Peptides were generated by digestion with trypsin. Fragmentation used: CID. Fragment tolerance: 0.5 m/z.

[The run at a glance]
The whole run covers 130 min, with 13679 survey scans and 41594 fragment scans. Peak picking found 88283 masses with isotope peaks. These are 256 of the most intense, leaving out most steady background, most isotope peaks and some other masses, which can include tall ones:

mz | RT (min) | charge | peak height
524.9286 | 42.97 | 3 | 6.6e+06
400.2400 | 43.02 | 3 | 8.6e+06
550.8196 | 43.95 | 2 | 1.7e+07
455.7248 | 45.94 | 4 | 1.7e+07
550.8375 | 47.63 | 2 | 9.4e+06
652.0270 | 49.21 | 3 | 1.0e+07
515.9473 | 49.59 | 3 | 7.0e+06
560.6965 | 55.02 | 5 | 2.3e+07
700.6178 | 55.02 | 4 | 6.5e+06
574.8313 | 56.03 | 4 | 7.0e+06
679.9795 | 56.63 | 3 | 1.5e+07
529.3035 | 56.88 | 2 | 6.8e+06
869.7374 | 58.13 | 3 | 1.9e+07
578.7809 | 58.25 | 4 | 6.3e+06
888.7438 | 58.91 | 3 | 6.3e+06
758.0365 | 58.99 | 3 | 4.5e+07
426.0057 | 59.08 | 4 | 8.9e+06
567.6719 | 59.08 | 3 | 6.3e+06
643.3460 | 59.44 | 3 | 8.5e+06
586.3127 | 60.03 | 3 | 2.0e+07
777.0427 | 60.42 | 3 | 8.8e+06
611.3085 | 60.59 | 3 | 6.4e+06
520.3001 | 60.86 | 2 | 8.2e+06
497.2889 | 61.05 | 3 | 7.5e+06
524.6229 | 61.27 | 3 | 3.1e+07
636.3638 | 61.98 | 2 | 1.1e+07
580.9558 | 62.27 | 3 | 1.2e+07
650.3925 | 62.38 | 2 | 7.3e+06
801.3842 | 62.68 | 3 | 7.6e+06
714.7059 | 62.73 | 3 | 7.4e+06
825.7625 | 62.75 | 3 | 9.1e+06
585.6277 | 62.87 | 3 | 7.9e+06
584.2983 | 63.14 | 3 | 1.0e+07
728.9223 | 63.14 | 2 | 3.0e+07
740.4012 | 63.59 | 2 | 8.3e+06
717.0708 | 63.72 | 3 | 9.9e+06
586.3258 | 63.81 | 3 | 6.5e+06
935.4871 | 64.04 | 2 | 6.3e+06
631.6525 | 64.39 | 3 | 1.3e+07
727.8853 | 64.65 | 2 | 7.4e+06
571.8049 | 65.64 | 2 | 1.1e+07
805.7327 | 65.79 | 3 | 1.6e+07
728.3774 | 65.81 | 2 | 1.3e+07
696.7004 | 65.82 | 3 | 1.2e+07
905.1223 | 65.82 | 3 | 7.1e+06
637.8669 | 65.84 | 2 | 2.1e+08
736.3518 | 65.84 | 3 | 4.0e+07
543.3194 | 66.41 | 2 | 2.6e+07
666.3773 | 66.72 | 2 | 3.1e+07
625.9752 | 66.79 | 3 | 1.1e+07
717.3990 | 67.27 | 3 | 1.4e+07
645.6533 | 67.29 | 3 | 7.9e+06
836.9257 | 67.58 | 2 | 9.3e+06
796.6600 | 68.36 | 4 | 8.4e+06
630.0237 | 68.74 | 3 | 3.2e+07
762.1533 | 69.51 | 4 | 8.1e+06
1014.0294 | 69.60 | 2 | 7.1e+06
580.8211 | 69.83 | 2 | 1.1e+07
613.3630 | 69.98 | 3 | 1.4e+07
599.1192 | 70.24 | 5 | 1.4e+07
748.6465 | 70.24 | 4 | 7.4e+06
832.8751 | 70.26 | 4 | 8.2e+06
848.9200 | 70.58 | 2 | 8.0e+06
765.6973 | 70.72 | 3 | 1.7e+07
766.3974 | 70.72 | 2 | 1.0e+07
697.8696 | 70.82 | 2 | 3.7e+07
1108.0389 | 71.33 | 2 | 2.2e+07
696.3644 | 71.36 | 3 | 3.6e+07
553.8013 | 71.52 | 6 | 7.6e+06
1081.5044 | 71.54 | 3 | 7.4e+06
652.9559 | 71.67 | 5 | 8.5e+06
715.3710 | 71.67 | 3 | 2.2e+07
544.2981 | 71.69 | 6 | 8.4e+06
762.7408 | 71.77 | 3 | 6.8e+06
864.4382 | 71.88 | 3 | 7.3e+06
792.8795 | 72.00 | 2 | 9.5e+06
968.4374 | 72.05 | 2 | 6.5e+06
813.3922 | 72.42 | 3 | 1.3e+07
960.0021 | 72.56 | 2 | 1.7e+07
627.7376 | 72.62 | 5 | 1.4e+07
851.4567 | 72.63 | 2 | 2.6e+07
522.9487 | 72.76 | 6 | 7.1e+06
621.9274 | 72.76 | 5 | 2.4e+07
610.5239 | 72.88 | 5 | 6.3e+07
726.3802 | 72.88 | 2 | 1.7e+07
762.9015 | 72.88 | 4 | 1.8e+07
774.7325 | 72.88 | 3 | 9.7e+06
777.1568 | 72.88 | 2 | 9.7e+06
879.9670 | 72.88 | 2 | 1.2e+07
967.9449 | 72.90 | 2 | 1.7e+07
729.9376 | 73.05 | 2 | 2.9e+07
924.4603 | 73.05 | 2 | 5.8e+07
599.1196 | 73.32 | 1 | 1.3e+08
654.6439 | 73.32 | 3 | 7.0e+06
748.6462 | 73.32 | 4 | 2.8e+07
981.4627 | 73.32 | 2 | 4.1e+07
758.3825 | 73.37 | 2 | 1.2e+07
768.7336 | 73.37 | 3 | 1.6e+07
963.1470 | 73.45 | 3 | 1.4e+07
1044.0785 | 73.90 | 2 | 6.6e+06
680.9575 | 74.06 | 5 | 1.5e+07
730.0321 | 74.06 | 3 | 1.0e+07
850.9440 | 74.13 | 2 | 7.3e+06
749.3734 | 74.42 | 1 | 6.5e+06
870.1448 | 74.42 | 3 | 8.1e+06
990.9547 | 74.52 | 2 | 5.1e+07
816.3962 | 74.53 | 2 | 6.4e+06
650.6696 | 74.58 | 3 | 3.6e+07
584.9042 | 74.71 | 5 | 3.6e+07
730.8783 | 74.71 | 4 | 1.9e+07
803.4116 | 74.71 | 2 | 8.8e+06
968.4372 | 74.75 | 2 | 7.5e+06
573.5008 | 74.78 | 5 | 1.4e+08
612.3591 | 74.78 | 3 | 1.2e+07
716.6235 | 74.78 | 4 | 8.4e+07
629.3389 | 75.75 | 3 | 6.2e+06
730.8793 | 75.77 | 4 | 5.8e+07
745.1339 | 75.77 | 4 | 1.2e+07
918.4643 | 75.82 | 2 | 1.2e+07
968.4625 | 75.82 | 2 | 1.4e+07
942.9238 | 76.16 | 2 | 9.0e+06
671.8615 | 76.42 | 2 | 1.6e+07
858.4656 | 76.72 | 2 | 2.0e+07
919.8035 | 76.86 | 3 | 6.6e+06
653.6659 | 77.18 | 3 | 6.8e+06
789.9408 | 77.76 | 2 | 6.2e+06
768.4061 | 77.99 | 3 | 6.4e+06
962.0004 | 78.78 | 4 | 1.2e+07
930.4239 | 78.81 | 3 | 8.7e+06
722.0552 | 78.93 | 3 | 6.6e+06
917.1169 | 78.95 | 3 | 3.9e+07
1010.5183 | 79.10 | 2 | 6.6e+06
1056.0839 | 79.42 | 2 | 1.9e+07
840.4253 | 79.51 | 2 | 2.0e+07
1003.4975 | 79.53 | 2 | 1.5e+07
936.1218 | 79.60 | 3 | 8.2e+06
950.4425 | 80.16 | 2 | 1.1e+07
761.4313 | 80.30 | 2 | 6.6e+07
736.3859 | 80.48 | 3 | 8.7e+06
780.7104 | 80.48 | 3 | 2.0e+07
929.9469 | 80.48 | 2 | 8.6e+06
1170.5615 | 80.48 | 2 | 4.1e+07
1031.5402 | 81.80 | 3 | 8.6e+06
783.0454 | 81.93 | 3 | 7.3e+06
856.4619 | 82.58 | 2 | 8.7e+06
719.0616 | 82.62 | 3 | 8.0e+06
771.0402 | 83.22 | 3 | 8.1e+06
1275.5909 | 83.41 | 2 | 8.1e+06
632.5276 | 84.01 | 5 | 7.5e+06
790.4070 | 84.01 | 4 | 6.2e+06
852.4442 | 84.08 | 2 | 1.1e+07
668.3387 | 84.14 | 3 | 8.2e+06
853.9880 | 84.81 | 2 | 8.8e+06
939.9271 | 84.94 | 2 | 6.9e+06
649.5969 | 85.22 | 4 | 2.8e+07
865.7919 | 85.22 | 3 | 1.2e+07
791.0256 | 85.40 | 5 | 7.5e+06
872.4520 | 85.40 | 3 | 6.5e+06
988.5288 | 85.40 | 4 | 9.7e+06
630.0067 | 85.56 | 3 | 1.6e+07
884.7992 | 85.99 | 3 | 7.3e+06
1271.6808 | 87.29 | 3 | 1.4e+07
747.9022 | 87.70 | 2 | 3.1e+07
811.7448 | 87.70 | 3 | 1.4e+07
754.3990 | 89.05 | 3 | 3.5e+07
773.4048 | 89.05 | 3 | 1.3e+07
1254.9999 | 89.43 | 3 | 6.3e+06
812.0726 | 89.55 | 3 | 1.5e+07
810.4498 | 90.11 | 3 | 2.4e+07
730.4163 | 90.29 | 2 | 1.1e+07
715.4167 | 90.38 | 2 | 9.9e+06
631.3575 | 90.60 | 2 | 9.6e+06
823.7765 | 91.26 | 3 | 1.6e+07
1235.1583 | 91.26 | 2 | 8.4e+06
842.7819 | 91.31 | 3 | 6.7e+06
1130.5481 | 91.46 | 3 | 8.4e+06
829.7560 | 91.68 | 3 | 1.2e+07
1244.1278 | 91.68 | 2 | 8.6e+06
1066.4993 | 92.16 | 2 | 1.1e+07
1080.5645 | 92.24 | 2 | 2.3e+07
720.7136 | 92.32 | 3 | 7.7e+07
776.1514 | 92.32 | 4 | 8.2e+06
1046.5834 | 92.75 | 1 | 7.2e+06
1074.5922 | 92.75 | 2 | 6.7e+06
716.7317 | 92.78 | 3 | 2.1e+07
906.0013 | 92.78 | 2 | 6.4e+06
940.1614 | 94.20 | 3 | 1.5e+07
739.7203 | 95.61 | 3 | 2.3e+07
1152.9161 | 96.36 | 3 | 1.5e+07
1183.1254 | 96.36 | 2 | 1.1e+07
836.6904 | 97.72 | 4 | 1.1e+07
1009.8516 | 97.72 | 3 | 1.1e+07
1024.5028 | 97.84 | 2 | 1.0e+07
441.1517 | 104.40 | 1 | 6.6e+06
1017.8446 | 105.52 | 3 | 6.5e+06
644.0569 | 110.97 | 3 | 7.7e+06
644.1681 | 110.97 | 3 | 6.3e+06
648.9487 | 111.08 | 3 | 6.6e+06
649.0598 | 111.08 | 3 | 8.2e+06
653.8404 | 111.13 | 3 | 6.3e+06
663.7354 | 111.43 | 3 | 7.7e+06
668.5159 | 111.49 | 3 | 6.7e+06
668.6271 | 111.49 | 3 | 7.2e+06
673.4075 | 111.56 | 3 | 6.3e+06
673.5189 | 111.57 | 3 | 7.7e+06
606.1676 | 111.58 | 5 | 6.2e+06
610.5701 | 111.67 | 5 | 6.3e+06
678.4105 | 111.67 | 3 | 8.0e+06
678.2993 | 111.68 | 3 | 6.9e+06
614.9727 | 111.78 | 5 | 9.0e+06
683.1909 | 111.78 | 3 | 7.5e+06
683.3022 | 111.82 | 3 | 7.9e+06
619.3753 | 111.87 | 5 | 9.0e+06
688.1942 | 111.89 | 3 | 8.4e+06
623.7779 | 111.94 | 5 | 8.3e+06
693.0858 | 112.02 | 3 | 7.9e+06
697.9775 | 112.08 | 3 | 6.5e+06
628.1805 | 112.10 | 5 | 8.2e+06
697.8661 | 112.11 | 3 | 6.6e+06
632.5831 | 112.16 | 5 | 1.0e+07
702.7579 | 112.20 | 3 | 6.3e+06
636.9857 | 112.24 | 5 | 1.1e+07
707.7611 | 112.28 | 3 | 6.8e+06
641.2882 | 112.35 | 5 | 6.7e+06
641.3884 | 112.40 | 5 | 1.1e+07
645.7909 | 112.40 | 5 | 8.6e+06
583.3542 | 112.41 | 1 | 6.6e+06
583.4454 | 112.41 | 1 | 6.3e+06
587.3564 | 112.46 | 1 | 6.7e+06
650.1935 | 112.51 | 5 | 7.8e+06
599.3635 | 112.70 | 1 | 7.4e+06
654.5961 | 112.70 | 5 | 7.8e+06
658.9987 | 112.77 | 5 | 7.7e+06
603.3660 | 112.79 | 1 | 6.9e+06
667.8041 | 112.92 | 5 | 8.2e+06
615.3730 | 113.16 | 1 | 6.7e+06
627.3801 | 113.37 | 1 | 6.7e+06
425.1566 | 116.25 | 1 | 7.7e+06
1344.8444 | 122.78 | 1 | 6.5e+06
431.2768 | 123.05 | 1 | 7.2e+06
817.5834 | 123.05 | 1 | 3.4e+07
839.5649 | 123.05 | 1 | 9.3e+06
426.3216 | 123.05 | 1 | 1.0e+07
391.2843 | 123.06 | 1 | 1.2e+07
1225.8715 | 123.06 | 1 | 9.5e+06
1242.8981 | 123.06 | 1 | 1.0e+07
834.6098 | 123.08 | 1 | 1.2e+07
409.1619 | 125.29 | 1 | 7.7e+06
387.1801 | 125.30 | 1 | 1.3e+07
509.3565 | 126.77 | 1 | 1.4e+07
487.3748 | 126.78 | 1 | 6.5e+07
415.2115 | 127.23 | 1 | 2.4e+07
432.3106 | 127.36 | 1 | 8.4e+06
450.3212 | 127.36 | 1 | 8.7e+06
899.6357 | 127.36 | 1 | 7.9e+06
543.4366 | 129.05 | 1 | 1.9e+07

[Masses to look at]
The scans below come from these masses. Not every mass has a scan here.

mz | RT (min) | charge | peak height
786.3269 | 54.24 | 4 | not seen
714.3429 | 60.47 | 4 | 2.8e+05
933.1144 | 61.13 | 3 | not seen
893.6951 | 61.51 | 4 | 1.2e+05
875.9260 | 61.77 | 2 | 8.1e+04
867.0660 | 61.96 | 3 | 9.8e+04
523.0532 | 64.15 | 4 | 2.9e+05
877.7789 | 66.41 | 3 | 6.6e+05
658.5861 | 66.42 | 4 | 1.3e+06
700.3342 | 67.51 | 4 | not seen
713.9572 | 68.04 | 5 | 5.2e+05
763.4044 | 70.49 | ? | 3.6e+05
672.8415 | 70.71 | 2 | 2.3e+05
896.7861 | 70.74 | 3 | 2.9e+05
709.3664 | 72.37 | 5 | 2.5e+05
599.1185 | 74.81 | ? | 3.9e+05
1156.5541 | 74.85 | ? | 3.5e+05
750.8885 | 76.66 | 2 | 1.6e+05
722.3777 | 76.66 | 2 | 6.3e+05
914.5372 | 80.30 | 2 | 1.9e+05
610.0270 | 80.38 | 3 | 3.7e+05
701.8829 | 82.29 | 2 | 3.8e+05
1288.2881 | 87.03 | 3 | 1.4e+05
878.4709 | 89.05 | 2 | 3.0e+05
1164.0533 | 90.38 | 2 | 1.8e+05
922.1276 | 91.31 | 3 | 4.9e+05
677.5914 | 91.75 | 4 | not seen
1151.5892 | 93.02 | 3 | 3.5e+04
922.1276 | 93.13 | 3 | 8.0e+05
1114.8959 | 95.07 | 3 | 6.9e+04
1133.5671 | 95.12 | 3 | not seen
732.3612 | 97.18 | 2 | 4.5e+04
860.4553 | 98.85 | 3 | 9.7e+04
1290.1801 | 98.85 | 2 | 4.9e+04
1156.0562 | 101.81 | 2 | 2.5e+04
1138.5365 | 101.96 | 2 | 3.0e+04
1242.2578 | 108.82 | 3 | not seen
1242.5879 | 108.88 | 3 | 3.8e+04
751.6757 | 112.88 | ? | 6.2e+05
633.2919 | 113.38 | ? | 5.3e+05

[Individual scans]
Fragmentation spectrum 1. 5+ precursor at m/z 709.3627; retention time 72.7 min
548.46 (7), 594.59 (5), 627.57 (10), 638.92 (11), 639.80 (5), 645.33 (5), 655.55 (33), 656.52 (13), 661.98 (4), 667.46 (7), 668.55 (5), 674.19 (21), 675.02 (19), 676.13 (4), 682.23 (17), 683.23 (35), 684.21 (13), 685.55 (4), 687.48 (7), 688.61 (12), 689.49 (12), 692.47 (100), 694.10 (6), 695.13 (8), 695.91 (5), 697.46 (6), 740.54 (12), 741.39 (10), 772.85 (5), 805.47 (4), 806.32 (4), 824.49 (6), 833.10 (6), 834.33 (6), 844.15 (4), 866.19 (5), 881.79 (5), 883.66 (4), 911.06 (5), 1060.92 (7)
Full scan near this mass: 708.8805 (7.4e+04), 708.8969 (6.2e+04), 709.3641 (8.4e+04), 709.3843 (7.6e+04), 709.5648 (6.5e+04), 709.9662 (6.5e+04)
Shortlist: {"FAHTNIESLVKEYDDN(deam)GEGITIFRPLHLANK": 0.60}
Assigned peaks: 655.55 y11++ | 740.54 y13++

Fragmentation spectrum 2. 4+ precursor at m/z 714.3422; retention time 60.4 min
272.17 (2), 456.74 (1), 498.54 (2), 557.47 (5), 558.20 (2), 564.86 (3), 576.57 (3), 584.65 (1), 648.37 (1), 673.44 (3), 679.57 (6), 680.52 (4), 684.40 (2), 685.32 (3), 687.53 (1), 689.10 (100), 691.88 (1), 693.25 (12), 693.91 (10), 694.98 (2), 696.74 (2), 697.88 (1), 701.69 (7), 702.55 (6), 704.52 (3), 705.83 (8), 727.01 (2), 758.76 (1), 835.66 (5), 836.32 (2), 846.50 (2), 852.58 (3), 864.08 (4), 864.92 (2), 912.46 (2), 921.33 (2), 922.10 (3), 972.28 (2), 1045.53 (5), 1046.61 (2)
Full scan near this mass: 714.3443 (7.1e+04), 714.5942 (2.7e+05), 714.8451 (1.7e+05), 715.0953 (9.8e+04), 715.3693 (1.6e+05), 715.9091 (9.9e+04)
Shortlist: unassigned

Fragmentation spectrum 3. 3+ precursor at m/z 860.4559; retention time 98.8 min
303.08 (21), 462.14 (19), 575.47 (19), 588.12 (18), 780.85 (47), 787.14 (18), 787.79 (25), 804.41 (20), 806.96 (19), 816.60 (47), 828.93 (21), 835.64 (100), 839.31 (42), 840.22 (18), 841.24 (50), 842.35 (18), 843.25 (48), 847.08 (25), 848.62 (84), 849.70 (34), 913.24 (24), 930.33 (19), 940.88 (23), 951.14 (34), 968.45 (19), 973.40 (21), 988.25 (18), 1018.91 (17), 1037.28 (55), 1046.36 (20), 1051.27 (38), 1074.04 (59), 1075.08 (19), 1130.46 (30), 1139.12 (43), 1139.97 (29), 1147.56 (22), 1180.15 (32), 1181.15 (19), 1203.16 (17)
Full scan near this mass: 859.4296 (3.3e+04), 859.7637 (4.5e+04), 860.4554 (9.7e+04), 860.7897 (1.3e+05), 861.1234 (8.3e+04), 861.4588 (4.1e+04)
Shortlist: {"TTC(cam)VQAGLVGYLLETLNTGTALGAR": 0.90}
Assigned peaks: 303.08 y3 | 462.14 b4 | 588.12 y6 | 804.41 b15++ | 930.33 b9 | 968.45 b18++ | 973.40 y10 | 1139.12 b22++ | 1203.16 b24++

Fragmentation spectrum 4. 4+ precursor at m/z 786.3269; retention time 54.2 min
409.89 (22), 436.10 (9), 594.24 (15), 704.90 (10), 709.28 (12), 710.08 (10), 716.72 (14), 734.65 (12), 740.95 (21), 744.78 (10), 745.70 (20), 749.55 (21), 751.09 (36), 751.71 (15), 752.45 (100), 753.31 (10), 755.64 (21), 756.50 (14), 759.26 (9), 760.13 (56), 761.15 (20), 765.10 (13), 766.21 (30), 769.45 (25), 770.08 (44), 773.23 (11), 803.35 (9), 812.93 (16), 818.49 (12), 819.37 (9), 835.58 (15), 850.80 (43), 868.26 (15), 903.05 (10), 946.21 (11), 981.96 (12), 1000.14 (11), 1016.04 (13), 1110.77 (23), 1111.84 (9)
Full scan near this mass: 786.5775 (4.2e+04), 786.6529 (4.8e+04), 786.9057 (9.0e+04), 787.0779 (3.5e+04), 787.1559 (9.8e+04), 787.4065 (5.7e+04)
Shortlist: {"(cam)-DC(cam)EDHTFSIVIETMQC(cam)ADDPDAVC(cam)TR": 0.20, "DC(cam)EDH(cam)TFSIVIETMQC(cam)ADDPDAVC(cam)TR": 0.05}
Same sequence; the site is what is uncertain.
Assigned peaks (first sequence): 409.89 y7++ | 436.10 y3 | 752.45 b12++ | 770.08 y13++ | 803.35 b13++ | 818.49 y7 | 868.26 b14++

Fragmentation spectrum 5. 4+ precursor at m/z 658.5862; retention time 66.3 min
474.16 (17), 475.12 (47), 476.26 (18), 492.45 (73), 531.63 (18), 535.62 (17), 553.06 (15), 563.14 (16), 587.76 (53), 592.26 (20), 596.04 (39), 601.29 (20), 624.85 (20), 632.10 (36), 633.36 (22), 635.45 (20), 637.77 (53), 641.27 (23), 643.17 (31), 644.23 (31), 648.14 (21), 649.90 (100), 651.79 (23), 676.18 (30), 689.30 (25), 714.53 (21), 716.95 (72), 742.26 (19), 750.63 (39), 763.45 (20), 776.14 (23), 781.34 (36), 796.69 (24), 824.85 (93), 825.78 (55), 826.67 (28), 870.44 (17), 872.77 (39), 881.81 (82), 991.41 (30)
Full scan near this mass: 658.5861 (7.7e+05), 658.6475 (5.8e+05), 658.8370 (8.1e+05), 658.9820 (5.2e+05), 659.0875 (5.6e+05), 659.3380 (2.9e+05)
Shortlist: {"IRELETQISELQEDLESERASR": 0.90}
Assigned peaks: 492.45 b8++ | 601.29 y5-NH3 | 641.27 b5 | 716.95 y12++ | 742.26 b6 | 781.34 y13++ | 824.85 y14++ | 870.44 b7 | 881.81 y15++

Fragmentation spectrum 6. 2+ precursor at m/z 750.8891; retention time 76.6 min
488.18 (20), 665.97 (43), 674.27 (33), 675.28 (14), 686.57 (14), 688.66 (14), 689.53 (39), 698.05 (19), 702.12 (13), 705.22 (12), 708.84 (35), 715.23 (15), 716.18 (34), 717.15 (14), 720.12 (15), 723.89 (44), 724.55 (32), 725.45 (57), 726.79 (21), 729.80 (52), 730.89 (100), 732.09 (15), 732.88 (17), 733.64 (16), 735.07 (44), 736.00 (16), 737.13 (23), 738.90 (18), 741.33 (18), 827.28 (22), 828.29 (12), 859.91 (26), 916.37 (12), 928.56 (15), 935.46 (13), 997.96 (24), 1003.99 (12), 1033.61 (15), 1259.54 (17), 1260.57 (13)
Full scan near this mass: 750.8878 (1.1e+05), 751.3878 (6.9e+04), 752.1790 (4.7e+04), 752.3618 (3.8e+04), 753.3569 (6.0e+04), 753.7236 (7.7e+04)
Shortlist: {"(cam)-ALVDELEWEIAR": 0.25}
Assigned peaks: 488.18 y4 | 674.27 y5 | 675.28 y5 13C | 827.28 b7 | 828.29 b7 13C | 916.37 y7 | 1259.54 y10 | 1260.57 y10 13C

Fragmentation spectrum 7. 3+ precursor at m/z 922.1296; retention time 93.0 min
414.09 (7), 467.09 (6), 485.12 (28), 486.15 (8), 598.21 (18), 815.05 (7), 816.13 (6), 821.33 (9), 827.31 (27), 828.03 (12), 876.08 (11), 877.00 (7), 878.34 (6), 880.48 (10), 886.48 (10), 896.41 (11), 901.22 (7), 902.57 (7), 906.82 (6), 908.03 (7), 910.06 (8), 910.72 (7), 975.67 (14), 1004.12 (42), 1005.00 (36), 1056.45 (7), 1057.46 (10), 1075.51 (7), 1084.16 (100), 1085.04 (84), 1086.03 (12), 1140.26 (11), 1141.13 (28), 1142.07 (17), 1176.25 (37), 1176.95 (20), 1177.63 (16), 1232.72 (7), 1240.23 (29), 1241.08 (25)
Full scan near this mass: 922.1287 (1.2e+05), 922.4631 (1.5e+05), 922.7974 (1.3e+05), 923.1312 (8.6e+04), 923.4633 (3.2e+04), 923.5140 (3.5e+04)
Shortlist: {"(cam)-DLQAIC(cam)GLSC(cam)DELSSMVLELKGLR": 0.35}
Assigned peaks: 414.09 b3 | 467.09 b4-H2O | 485.12 b4 | 486.15 b4 13C | 598.21 b5 | 815.05 b7 | 827.31 y22+++ | 975.67 y17++ | 1004.12 y18++ | 1084.16 y19++ | 1140.26 y20++ | 1176.25 y21++ | 1232.72 y11 | 1240.23 y22++

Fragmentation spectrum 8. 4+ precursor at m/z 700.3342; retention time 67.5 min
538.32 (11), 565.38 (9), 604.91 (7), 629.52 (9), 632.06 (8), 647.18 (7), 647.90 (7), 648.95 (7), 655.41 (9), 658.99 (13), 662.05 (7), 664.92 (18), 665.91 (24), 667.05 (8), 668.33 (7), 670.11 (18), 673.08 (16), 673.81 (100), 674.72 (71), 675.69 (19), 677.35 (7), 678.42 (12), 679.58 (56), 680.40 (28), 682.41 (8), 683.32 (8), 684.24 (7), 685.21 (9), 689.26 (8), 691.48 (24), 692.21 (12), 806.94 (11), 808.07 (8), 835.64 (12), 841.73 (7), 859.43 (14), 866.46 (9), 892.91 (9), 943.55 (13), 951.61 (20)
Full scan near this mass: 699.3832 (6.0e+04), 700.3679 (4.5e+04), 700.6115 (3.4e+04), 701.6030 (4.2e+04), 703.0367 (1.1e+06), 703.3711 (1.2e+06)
Shortlist: {"N(deam)WRDPDQTDGPGLGYLSSHIANVER": 0.25, "NWR(cit)DPDQTDGPGLGYLSSHIANVER": 0.10, "NWRDPDQ(deam)TDGPGLGYLSSHIANVER": 0.10}
Same sequence; the site is what is uncertain.
Assigned peaks (first sequence): 565.38 b9++ | 629.52 y18+++ | 673.81 y12++ | 806.94 y15++ | 835.64 y16++ | 892.91 y17++ | 943.55 y18++

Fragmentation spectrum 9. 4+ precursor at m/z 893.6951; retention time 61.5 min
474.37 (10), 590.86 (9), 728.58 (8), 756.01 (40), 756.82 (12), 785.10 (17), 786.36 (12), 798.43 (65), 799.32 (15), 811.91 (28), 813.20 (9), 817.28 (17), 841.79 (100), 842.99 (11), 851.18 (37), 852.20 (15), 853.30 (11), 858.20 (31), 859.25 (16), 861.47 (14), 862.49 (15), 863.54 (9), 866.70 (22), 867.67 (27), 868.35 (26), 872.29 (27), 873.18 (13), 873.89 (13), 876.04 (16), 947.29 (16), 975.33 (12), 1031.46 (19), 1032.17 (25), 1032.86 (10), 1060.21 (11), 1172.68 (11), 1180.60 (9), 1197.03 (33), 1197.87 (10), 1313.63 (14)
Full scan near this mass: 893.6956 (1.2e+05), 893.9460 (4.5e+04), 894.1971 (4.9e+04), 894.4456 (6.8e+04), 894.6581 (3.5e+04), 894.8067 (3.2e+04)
Shortlist: no peptide assigned

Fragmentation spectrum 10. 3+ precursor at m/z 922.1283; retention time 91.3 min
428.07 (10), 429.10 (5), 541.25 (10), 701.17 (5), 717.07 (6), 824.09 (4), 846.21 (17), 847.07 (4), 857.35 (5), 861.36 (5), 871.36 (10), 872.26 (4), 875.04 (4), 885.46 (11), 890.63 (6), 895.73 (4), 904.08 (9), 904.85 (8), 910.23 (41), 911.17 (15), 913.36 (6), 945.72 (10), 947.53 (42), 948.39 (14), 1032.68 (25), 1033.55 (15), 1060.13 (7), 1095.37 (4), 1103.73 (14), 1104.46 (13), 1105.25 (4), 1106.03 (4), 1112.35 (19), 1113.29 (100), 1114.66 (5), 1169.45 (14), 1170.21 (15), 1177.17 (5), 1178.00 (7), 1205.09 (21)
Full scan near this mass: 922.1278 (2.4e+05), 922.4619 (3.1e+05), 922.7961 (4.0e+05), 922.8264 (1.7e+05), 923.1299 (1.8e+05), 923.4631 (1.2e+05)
Shortlist: {"DLQAIC(cam)GLSC(cam)DELSSMVLE(cam)LKGLR": 0.15, "DLQAIC(cam)GLSC(cam)DELSSMVLELK(cam)GLR": 0.10, "DLQAIC(cam)GLSC(cam)DELSSM(cam)VLELKGLR": 0.05}
Same sequence; the site is what is uncertain.
Assigned peaks (first sequence): 428.07 b4 | 541.25 b5 | 701.17 b6 | 824.09 y14++ | 846.21 y22+++ | 871.36 b8 | 872.26 b8 13C | 885.46 y7 | 904.08 y15++ | 947.53 y16++ | 1032.68 y18++ | 1103.73 y19-H2O++ | 1112.35 y19++ | 1169.45 y20++ | 1205.09 y21++

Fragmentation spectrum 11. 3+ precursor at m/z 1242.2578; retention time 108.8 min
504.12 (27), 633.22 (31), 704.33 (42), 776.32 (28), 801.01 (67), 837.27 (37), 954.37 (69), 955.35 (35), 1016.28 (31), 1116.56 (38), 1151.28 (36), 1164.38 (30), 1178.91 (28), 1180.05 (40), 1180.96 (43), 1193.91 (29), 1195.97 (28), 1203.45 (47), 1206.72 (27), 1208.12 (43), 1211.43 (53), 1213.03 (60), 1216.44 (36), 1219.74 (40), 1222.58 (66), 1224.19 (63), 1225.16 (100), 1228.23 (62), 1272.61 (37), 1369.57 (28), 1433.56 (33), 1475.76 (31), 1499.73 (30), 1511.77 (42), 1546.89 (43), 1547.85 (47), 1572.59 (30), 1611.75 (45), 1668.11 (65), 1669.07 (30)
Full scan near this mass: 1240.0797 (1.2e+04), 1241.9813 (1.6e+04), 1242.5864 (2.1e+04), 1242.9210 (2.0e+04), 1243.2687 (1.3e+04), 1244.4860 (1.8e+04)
Shortlist: {"ISAPPEELPEEQLGEEDLAALESLMEEAAELDEK": 0.60}
Assigned peaks: 504.12 y4 | 633.22 y5 | 704.33 y6 | 837.27 b8 | 1116.56 b21++ | 1164.38 y10 | 1180.96 b22++ | 1203.45 y22++ | 1433.56 b13 | 1475.76 b27++ | 1546.89 b29++ | 1611.75 b30++ | 1668.11 b31++

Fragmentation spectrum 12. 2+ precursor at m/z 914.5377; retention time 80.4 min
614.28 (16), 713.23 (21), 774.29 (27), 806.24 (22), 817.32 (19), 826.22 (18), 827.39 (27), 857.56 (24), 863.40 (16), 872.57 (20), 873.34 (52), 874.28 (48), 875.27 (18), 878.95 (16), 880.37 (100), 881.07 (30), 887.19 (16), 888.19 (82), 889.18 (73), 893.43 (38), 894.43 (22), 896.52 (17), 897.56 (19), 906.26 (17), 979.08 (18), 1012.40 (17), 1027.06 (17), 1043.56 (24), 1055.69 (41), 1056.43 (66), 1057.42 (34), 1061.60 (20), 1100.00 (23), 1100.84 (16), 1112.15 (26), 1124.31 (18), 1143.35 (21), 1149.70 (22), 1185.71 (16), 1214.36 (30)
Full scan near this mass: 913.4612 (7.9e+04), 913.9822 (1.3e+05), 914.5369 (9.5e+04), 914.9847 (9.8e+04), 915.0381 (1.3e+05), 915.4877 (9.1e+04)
Shortlist: {"TNITLANVIRQLGSLSK": 0.90}
Assigned peaks: 614.28 b6 | 827.39 b8 | 888.19 y8 | 1214.36 y11

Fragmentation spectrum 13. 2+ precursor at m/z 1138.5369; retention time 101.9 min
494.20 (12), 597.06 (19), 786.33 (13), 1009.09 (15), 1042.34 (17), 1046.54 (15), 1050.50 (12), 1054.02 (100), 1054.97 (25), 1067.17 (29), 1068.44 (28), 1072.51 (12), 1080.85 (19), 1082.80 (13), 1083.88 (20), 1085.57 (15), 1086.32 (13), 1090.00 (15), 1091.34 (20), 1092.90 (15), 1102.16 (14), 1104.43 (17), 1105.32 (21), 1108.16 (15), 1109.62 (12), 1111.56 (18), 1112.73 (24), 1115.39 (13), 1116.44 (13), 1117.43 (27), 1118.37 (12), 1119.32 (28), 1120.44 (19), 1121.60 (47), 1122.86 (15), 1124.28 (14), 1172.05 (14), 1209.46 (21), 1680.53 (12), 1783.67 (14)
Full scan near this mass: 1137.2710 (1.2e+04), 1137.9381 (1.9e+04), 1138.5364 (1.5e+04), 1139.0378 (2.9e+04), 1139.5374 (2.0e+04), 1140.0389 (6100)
Shortlist: {"VC(cam)SIDLEIDSLSSLLDDMTK with a sodium ion in place of a proton (+21.982 Da) (unlocalised)": 0.40}
Assigned peaks: 494.20 y4 | 1009.09 y18++ or y9 | 1067.17 b9 | 1104.43 y10-H2O | 1105.32 y10-NH3 | 1209.46 y11

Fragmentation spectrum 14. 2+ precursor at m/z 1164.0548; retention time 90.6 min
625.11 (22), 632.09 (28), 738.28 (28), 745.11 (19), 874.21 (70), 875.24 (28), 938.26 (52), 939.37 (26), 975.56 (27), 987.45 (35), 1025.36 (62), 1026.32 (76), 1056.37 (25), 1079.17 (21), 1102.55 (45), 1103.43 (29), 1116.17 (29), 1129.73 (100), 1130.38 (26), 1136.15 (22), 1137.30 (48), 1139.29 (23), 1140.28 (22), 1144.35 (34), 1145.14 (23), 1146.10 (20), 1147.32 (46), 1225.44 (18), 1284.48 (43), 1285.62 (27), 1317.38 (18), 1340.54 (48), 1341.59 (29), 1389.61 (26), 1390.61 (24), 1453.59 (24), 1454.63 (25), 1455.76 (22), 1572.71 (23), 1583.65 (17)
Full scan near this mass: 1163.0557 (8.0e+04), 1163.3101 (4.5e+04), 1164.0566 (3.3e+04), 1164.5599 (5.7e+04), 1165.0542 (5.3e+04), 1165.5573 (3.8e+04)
Shortlist: {"(cam)-VC(cam)SIDLEIDSLSSLLDDM(ox)TK": 0.40}
Assigned peaks: 625.11 y5 | 632.09 b5 | 738.28 y6 | 874.21 b7 | 875.24 b7 13C | 938.26 y8 | 939.37 y8 13C | 987.45 b8 | 1025.36 y9 | 1102.55 b9 | 1103.43 b9 13C | 1225.44 y11 | 1284.48 b11-H2O | 1285.62 b11-H2O 13C | 1340.54 y12 | 1341.59 y12 13C | 1389.61 b12 | 1390.61 b12 13C | 1453.59 y13 | 1454.63 y13 13C

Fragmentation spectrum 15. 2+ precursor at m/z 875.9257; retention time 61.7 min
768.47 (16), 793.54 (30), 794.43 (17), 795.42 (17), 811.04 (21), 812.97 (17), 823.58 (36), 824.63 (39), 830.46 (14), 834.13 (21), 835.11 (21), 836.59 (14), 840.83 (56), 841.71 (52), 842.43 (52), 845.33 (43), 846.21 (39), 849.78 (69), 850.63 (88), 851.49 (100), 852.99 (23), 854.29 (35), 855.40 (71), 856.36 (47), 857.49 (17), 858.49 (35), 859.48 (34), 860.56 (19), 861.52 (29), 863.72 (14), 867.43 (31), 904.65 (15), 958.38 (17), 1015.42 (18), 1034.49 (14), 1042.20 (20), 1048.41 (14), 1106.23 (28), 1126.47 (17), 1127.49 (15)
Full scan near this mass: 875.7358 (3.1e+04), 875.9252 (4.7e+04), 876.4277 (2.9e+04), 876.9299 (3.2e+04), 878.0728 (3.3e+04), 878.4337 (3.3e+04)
Shortlist: unidentified

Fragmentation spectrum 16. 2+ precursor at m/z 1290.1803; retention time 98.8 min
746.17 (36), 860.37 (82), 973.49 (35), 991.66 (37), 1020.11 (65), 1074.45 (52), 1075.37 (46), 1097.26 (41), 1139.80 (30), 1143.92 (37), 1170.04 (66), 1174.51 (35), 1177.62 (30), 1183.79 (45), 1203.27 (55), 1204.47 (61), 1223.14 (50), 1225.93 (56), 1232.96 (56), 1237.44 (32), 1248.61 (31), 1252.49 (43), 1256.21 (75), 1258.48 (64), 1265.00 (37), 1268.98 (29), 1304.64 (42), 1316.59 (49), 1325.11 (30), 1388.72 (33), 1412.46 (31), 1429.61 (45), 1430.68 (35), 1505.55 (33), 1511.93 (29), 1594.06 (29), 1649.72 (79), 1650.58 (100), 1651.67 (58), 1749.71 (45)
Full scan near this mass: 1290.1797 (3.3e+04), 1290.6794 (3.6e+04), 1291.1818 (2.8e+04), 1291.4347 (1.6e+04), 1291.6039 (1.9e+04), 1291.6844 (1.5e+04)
Shortlist: {"TTC(cam)VQAGLVGYLLETLNTGTALGAR": 0.90}
Assigned peaks: 746.17 y8 | 860.37 y9 | 973.49 y10 | 1074.45 y11 | 1316.59 y13 | 1429.61 y14 | 1430.68 y14 13C | 1505.55 b14 | 1649.72 y16 | 1650.58 y16 13C

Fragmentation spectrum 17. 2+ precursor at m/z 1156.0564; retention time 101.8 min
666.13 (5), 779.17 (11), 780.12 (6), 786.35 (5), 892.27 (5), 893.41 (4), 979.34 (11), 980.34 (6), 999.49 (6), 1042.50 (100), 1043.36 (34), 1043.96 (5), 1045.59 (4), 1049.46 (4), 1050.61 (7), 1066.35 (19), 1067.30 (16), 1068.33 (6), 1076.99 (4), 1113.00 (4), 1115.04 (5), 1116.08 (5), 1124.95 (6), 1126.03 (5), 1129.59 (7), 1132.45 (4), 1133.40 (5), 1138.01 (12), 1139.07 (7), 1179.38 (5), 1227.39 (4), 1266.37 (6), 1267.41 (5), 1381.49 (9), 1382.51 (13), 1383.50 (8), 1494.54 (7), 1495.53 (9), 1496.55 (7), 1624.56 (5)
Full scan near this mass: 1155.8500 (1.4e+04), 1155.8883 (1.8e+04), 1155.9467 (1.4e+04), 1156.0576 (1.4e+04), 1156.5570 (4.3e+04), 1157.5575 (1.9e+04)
Shortlist: {"VC(cam)SIDLEIDSLSSLLDDM(cam)TK": 0.15, "VC(cam)SIDLEIDSLSSLLD(cam)DMTK": 0.10, "VC(cam)SIDLEIDSLSSLLDD(cam)MTK": 0.10}
Same sequence; the site is what is uncertain.
Assigned peaks (first sequence): 666.13 y5 | 779.17 y6 | 780.12 y6 13C | 892.27 y7 | 979.34 y8 | 980.34 y8 13C | 1066.35 y9 | 1067.30 y9 13C | 1132.45 b10 | 1179.38 y10 | 1227.39 b11-H2O | 1266.37 y11 | 1267.41 y11 13C | 1381.49 y12 | 1494.54 y13

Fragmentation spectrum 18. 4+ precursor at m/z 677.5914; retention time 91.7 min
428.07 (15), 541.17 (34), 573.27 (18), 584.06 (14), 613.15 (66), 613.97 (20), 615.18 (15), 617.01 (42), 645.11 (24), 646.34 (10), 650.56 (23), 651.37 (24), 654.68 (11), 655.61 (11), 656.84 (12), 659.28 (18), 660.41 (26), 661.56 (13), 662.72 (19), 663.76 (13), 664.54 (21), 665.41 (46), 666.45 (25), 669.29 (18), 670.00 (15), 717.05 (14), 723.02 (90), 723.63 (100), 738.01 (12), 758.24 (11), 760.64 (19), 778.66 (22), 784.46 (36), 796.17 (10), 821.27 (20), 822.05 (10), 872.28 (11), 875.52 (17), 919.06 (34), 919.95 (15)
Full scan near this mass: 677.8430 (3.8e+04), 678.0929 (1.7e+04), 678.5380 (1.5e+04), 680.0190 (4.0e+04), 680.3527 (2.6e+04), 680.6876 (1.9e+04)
Shortlist: {"DLQAIC(cam)GLSC(cam)DELSSMVLELKGLR": 0.90}
Assigned peaks: 428.07 b4 | 541.17 b5 | 613.15 y16+++ | 617.01 y11++ | 723.02 y19+++ | 738.01 y13++ | 758.24 b7 | 784.46 y21+++ | 875.52 y15++ | 919.06 y16++

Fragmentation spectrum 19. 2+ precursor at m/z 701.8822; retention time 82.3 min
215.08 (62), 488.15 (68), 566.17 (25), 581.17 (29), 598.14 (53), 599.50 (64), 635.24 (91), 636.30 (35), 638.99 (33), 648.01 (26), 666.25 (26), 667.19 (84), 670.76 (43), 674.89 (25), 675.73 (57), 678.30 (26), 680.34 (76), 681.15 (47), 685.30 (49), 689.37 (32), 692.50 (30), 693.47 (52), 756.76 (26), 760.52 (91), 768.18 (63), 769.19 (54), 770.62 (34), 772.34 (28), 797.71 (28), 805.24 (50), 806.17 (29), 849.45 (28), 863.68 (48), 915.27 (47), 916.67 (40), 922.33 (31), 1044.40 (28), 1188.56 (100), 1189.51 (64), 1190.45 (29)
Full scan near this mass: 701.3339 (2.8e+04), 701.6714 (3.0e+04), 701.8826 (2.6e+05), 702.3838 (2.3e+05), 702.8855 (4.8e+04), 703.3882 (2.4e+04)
Shortlist: {"(cam)-LGGSLIVAFEGSPV": 0.30}
Assigned peaks: 215.08 y2 | 488.15 y5 | 581.17 b6-NH3 | 598.14 b6 | 635.24 y6 | 636.30 y6 13C | 692.50 prec-H2O++ | 768.18 b8 | 805.24 y8 | 806.17 y8 13C | 915.27 b9 | 1044.40 b10 | 1188.56 b12 | 1189.51 b12 13C

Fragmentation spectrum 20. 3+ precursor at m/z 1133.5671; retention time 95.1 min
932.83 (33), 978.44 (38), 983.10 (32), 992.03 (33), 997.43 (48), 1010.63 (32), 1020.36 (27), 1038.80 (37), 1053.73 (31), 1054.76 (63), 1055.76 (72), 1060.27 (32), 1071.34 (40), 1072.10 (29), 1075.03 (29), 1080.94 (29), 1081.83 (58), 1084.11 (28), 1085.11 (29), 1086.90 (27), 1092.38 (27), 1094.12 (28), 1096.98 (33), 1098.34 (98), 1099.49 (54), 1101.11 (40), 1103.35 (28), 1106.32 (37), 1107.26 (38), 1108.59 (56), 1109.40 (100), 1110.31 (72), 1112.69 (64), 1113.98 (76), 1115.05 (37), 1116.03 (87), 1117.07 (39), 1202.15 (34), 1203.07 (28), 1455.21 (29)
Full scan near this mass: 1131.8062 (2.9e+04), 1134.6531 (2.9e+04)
Shortlist: {"(cam)-LNQNDQLLSVPDVINC(cam)LTTTYDGLEQLHK": 0.30}
Assigned peaks: 997.43 b17++ | 1109.40 y19++ | 1202.15 y21++

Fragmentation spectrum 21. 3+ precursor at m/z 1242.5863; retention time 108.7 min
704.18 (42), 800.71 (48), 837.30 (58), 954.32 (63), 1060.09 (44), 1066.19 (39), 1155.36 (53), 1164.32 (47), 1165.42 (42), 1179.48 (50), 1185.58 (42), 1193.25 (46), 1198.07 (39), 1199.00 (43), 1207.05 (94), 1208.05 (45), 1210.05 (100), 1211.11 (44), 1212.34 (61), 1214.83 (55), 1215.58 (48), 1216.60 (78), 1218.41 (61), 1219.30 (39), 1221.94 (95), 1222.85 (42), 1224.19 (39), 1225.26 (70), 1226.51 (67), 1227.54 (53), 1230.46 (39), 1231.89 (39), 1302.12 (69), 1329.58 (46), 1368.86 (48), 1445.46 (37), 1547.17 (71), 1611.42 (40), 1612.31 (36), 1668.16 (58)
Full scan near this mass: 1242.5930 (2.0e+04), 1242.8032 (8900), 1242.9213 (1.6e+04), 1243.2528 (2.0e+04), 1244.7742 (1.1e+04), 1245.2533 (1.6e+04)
Shortlist: {"ISAPPEELPEEQLGEEDLAALESLMEEAAELDEK as its M+1 isotope": 0.20, "ISAPPEELPEEQ(deam)LGEEDLAALESLMEEAAELDEK": 0.15}
The 1 Da shift has two readings: isotope or deamidation.
Assigned peaks (first sequence): 704.18 y6 | 837.30 b8 | 1060.09 b20++ | 1164.32 y10 | 1165.42 y10 13C | 1547.17 b29++ | 1611.42 b30++ | 1668.16 b31++

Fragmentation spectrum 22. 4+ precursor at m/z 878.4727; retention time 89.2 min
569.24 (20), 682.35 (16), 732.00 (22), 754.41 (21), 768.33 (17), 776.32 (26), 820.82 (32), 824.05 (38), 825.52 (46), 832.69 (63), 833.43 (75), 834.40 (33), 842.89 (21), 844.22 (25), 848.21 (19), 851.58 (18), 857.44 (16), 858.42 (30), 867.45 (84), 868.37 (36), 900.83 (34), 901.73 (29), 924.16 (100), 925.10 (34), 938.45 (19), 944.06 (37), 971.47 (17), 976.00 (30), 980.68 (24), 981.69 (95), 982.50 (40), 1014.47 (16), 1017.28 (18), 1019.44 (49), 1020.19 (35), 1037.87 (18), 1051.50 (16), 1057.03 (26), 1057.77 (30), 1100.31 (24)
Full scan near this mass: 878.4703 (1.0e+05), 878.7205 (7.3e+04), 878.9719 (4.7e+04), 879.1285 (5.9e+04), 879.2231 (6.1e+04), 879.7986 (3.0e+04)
Shortlist: {"DVQIILESC(cam)HNQNLLGTILHPN(deam)GNITELLLK": 0.55, "DVQIILESC(cam)HNQNLLGTILHPNGN(deam)ITELLLK": 0.10, "DVQIILESC(cam)HNQNILGTILHPN(deam)GNITELLLK": 0.10}
Assigned peaks (first sequence): 569.24 b5 | 682.35 b6 | 732.00 y13++ | 776.32 b13++ | 867.45 y16++ | 900.83 y24+++ | 924.16 y17++ | 944.06 y25+++ | 980.68 y18++ | 981.69 y26+++ | 1019.44 y27+++ | 1037.87 y19++ | 1057.03 y28+++

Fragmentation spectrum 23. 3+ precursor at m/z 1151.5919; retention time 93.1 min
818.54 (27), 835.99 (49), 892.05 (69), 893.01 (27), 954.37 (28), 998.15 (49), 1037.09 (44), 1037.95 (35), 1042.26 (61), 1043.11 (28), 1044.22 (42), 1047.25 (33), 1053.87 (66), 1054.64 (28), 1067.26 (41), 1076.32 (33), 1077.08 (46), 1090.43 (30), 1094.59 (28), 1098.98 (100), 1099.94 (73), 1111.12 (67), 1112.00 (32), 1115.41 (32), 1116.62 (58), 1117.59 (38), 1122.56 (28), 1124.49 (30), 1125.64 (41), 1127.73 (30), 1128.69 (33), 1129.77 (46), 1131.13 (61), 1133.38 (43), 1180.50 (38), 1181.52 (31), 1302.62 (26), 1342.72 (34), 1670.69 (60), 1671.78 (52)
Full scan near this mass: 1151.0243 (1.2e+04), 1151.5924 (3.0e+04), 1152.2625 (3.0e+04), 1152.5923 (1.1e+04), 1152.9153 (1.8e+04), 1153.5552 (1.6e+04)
Shortlist: {"RSPLSAASPAELPTEGAFPDGVEDISTLLADVAR": 0.60}
Assigned peaks: 818.54 b17++ | 835.99 y16++ | 892.05 b18++ | 998.15 b20++ | 1076.32 b22++ | 1180.50 b12 | 1181.52 b12 13C | 1302.62 y12 | 1670.69 y16 | 1671.78 y16 13C

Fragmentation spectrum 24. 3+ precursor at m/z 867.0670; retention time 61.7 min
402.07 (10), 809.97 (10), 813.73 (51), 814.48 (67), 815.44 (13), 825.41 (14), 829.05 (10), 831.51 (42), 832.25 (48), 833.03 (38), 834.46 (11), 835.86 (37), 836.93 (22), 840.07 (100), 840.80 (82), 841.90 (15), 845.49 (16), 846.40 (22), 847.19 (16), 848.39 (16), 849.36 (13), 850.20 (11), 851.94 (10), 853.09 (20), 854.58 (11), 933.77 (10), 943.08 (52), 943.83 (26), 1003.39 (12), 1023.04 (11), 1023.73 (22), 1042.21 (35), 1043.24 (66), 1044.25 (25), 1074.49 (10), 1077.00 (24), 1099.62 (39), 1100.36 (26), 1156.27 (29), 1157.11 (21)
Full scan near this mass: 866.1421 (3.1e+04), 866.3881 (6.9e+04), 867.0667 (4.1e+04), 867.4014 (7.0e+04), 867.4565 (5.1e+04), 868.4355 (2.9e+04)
Shortlist: {"(cam)-AC(cam)LISLGYDVENDRQGDAEFNR": 0.35}
Assigned peaks: 402.07 b3 | 832.25 b14++ | 943.08 y16++ | 1043.24 y18++ | 1074.49 y9-H2O | 1099.62 y19++ | 1156.27 y20++ or b20++

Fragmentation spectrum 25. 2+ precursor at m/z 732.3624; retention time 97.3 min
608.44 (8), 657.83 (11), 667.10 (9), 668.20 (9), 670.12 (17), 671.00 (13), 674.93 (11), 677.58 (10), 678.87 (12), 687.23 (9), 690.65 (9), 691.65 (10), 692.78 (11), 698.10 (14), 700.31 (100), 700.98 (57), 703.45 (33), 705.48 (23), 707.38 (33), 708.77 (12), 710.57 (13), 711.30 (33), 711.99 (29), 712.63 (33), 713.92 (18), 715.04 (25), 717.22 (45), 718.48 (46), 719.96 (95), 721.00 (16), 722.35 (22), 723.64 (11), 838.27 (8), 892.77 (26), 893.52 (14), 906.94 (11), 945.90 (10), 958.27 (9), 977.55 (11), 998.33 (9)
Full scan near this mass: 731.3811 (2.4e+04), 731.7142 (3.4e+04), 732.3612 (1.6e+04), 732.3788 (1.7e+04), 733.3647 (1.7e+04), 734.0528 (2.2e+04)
Shortlist: {"DQWLQDAFQISL": 0.60}
Assigned peaks: 723.64 prec-H2O++

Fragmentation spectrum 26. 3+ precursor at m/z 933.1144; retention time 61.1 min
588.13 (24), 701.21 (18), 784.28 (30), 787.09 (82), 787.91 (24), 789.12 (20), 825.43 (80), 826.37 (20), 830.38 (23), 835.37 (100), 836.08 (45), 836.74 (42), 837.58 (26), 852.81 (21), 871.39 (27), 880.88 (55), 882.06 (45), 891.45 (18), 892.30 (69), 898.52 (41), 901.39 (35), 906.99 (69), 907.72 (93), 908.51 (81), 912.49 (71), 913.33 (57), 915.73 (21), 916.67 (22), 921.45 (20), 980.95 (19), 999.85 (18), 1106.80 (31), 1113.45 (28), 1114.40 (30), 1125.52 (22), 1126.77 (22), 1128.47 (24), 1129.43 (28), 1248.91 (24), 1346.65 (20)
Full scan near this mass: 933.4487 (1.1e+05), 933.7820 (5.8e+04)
Shortlist: {"NWRDPDQTDGPGLGYLSSHIANVER": 0.90}
Assigned peaks: 588.13 y5 | 701.21 y6 | 784.28 b6 | 835.37 y16++ | 836.74 b15++ | 912.49 b7 | 1113.45 y21++ | 1125.52 y10 | 1128.47 b9 | 1248.91 y23++

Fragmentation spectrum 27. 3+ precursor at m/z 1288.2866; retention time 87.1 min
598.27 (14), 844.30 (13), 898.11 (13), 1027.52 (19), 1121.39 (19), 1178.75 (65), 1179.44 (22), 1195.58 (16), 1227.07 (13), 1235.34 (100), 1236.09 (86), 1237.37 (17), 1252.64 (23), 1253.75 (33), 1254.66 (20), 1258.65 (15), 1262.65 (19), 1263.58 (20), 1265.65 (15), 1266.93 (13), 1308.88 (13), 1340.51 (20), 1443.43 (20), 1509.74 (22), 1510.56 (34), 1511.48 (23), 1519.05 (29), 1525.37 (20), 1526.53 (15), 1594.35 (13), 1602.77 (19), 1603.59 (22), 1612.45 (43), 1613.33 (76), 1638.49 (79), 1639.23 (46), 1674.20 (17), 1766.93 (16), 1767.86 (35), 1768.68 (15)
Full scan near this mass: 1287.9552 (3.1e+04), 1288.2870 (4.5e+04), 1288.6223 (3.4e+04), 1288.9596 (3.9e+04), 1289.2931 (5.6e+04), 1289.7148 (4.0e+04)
Shortlist: {"ALFNLVGEPSLYC(cam)TSNDGEIGVWSGPPPQC(cam)IELNK as its M+1 isotope": 0.50, "ALFN(deam)LVGEPSLYC(cam)TSNDGEIGVWSGPPPQC(cam)IELNK": 0.05}
Assigned peaks (first sequence): 598.27 y5-H2O or y10++ | 844.30 b8 | 898.11 y16++ | 1195.58 y10 | 1252.64 y11 | 1509.74 y27++ | 1602.77 y29++ | 1766.93 b16

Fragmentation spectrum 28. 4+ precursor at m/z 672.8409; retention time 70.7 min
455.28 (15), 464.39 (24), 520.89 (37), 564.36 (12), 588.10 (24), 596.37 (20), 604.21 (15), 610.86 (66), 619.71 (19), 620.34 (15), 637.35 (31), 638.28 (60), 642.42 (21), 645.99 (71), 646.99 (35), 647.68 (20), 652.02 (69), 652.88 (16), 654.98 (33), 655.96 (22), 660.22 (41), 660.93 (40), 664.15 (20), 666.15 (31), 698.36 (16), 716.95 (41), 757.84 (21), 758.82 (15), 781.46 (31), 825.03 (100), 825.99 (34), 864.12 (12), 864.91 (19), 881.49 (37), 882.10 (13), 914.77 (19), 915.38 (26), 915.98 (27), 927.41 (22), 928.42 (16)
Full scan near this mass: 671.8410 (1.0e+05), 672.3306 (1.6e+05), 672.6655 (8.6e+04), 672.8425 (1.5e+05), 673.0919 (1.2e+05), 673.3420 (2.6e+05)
Shortlist: {"(cam)-IRELETQISELQEDLESERASR": 0.25, "IRELE(cam)TQISELQEDLESERASR": 0.05, "IRE(cam)LETQISELQEDLESERASR": 0.05}
Same sequence; the site is what is uncertain.
Assigned peaks (first sequence): 464.39 b7++ | 520.89 b8++ | 564.36 b9++ | 596.37 y10++ | 660.22 y11++ | 698.36 b5 | 716.95 y12++ | 781.46 y13++ | 825.03 y14++ | 881.49 y15++ | 927.41 b7 | 928.42 b7 13C

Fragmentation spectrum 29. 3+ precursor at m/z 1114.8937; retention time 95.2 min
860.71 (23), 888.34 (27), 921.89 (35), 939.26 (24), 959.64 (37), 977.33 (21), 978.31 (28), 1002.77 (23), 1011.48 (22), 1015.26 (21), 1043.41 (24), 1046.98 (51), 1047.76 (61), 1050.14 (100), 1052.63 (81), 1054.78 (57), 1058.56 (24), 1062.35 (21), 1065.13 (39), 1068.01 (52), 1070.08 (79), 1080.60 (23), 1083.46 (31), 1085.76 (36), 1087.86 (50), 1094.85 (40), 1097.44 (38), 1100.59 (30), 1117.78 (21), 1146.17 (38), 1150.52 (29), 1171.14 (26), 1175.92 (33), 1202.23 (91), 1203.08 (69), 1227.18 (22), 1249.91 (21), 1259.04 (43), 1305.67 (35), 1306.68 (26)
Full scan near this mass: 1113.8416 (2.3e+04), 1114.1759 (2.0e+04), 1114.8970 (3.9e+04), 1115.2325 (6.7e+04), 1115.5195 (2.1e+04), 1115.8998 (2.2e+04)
Shortlist: no peptide assigned

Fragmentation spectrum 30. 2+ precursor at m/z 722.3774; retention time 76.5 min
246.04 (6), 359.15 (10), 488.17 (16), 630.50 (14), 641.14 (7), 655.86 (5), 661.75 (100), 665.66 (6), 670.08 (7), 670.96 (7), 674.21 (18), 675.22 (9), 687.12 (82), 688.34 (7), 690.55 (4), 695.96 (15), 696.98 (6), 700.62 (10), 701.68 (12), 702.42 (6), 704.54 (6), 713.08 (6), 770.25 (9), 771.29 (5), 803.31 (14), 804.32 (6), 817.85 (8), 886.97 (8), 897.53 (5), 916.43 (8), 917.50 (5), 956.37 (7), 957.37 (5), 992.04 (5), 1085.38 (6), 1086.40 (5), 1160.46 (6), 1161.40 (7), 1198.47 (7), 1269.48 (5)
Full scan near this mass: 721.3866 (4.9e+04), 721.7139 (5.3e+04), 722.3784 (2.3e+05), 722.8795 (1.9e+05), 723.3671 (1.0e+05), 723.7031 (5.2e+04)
Shortlist: {"ALVDELEWEIAR": 0.99}
Assigned peaks: 246.04 y2 | 359.15 y3 | 488.17 y4 | 630.50 y10++ | 641.14 b6 | 674.21 y5 | 675.22 y5 13C | 687.12 y11++ | 770.25 b7 | 771.29 b7 13C | 803.31 y6 | 804.32 y6 13C | 916.43 y7 | 917.50 y7 13C | 956.37 b8 | 957.37 b8 13C | 1085.38 b9 | 1086.40 b9 13C | 1160.46 y9 | 1198.47 b10 | 1269.48 b11

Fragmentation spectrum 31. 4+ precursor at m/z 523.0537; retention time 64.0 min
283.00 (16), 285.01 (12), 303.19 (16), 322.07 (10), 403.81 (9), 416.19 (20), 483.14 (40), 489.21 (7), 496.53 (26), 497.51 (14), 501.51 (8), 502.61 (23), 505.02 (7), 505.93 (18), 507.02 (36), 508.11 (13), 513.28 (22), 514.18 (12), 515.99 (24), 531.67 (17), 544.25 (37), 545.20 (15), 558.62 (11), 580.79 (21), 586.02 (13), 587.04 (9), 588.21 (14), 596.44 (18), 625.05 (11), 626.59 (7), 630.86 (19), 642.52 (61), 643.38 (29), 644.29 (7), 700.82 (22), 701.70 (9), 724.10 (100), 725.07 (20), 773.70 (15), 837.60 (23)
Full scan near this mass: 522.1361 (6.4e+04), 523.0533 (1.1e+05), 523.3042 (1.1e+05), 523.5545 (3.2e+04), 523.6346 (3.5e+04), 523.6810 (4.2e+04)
Shortlist: {"RELIYRLPEIYVQLQR": 0.90}
Assigned peaks: 303.19 y2 | 403.81 y6++ | 416.19 y3 | 483.14 b11+++ | 544.25 y4 | 545.20 y4 13C | 586.02 b9++ | 642.52 b10++ | 724.10 b11++ | 773.70 b12++

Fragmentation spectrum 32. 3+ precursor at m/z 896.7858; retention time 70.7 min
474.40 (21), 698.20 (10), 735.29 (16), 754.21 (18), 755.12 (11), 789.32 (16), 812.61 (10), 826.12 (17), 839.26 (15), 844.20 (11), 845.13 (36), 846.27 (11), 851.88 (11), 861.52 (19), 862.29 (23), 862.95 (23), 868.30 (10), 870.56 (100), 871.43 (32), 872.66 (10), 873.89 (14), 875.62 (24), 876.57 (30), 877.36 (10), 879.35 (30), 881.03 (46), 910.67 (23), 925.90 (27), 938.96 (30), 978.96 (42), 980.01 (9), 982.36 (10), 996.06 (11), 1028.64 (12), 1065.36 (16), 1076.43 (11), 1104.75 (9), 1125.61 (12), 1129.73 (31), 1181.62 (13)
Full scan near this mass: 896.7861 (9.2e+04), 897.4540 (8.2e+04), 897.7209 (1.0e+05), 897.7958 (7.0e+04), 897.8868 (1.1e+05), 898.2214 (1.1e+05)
Shortlist: {"(cam)-IRELETQISELQEDLESERASR": 0.35}
Assigned peaks: 474.40 y8++ | 698.20 b5 | 996.06 y17++ | 1181.62 y20++

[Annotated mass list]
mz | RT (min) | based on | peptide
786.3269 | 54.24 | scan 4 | (cam)-DC(cam)EDHTFSIVIETMQC(cam)ADDPDAVC(cam)TR (only a guess)
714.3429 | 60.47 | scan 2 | no label
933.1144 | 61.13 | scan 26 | NWRDPDQTDGPGLGYLSSHIANVER
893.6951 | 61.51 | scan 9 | no label
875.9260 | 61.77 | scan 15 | no label
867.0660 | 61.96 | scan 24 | (cam)-AC(cam)LISLGYDVENDRQGDAEFNR (only a guess)
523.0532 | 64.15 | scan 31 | RELIYRLPEIYVQLQR
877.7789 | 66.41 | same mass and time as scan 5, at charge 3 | IRELETQISELQEDLESERASR
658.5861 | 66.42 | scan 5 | IRELETQISELQEDLESERASR
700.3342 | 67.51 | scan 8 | N(deam)WRDPDQTDGPGLGYLSSHIANVER (only a guess)
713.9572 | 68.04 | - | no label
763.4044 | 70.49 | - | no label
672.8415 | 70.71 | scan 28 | (cam)-IRELETQISELQEDLESERASR (only a guess)
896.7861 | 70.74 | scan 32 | (cam)-IRELETQISELQEDLESERASR (only a guess)
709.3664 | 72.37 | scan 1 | FAHTNIESLVKEYDDN(deam)GEGITIFRPLHLANK (uncertain)
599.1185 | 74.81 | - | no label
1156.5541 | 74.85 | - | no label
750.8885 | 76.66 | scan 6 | (cam)-ALVDELEWEIAR (only a guess)
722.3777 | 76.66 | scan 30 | ALVDELEWEIAR
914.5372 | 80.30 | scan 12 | TNITLANVIRQLGSLSK
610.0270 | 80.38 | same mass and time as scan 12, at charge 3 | TNITLANVIRQLGSLSK
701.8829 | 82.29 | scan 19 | (cam)-LGGSLIVAFEGSPV (only a guess)
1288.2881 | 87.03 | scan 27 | ALFNLVGEPSLYC(cam)TSNDGEIGVWSGPPPQC(cam)IELNK as its M+1 isotope (uncertain)
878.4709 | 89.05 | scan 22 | DVQIILESC(cam)HNQNLLGTILHPN(deam)GNITELLLK (uncertain)
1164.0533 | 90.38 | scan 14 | (cam)-VC(cam)SIDLEIDSLSSLLDDM(ox)TK (only a guess)
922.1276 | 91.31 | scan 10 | DLQAIC(cam)GLSC(cam)DELSSMVLE(cam)LKGLR (only a guess)
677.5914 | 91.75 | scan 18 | DLQAIC(cam)GLSC(cam)DELSSMVLELKGLR
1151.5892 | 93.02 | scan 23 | RSPLSAASPAELPTEGAFPDGVEDISTLLADVAR (uncertain)
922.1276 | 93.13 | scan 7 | (cam)-DLQAIC(cam)GLSC(cam)DELSSMVLELKGLR (only a guess)
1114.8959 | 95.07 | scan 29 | no label
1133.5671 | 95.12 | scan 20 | (cam)-LNQNDQLLSVPDVINC(cam)LTTTYDGLEQLHK (only a guess)
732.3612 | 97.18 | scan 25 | DQWLQDAFQISL (uncertain)
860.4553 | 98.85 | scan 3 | TTC(cam)VQAGLVGYLLETLNTGTALGAR
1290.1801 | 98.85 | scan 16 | TTC(cam)VQAGLVGYLLETLNTGTALGAR
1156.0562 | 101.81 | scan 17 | VC(cam)SIDLEIDSLSSLLDDM(cam)TK (only a guess)
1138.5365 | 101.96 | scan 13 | VC(cam)SIDLEIDSLSSLLDDMTK, carrying a sodium ion in place of a proton (+21.982 Da) at an undetermined site (only a guess)
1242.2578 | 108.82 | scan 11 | ISAPPEELPEEQLGEEDLAALESLMEEAAELDEK (uncertain)
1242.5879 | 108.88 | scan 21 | ISAPPEELPEEQLGEEDLAALESLMEEAAELDEK as its M+1 isotope (only a guess)
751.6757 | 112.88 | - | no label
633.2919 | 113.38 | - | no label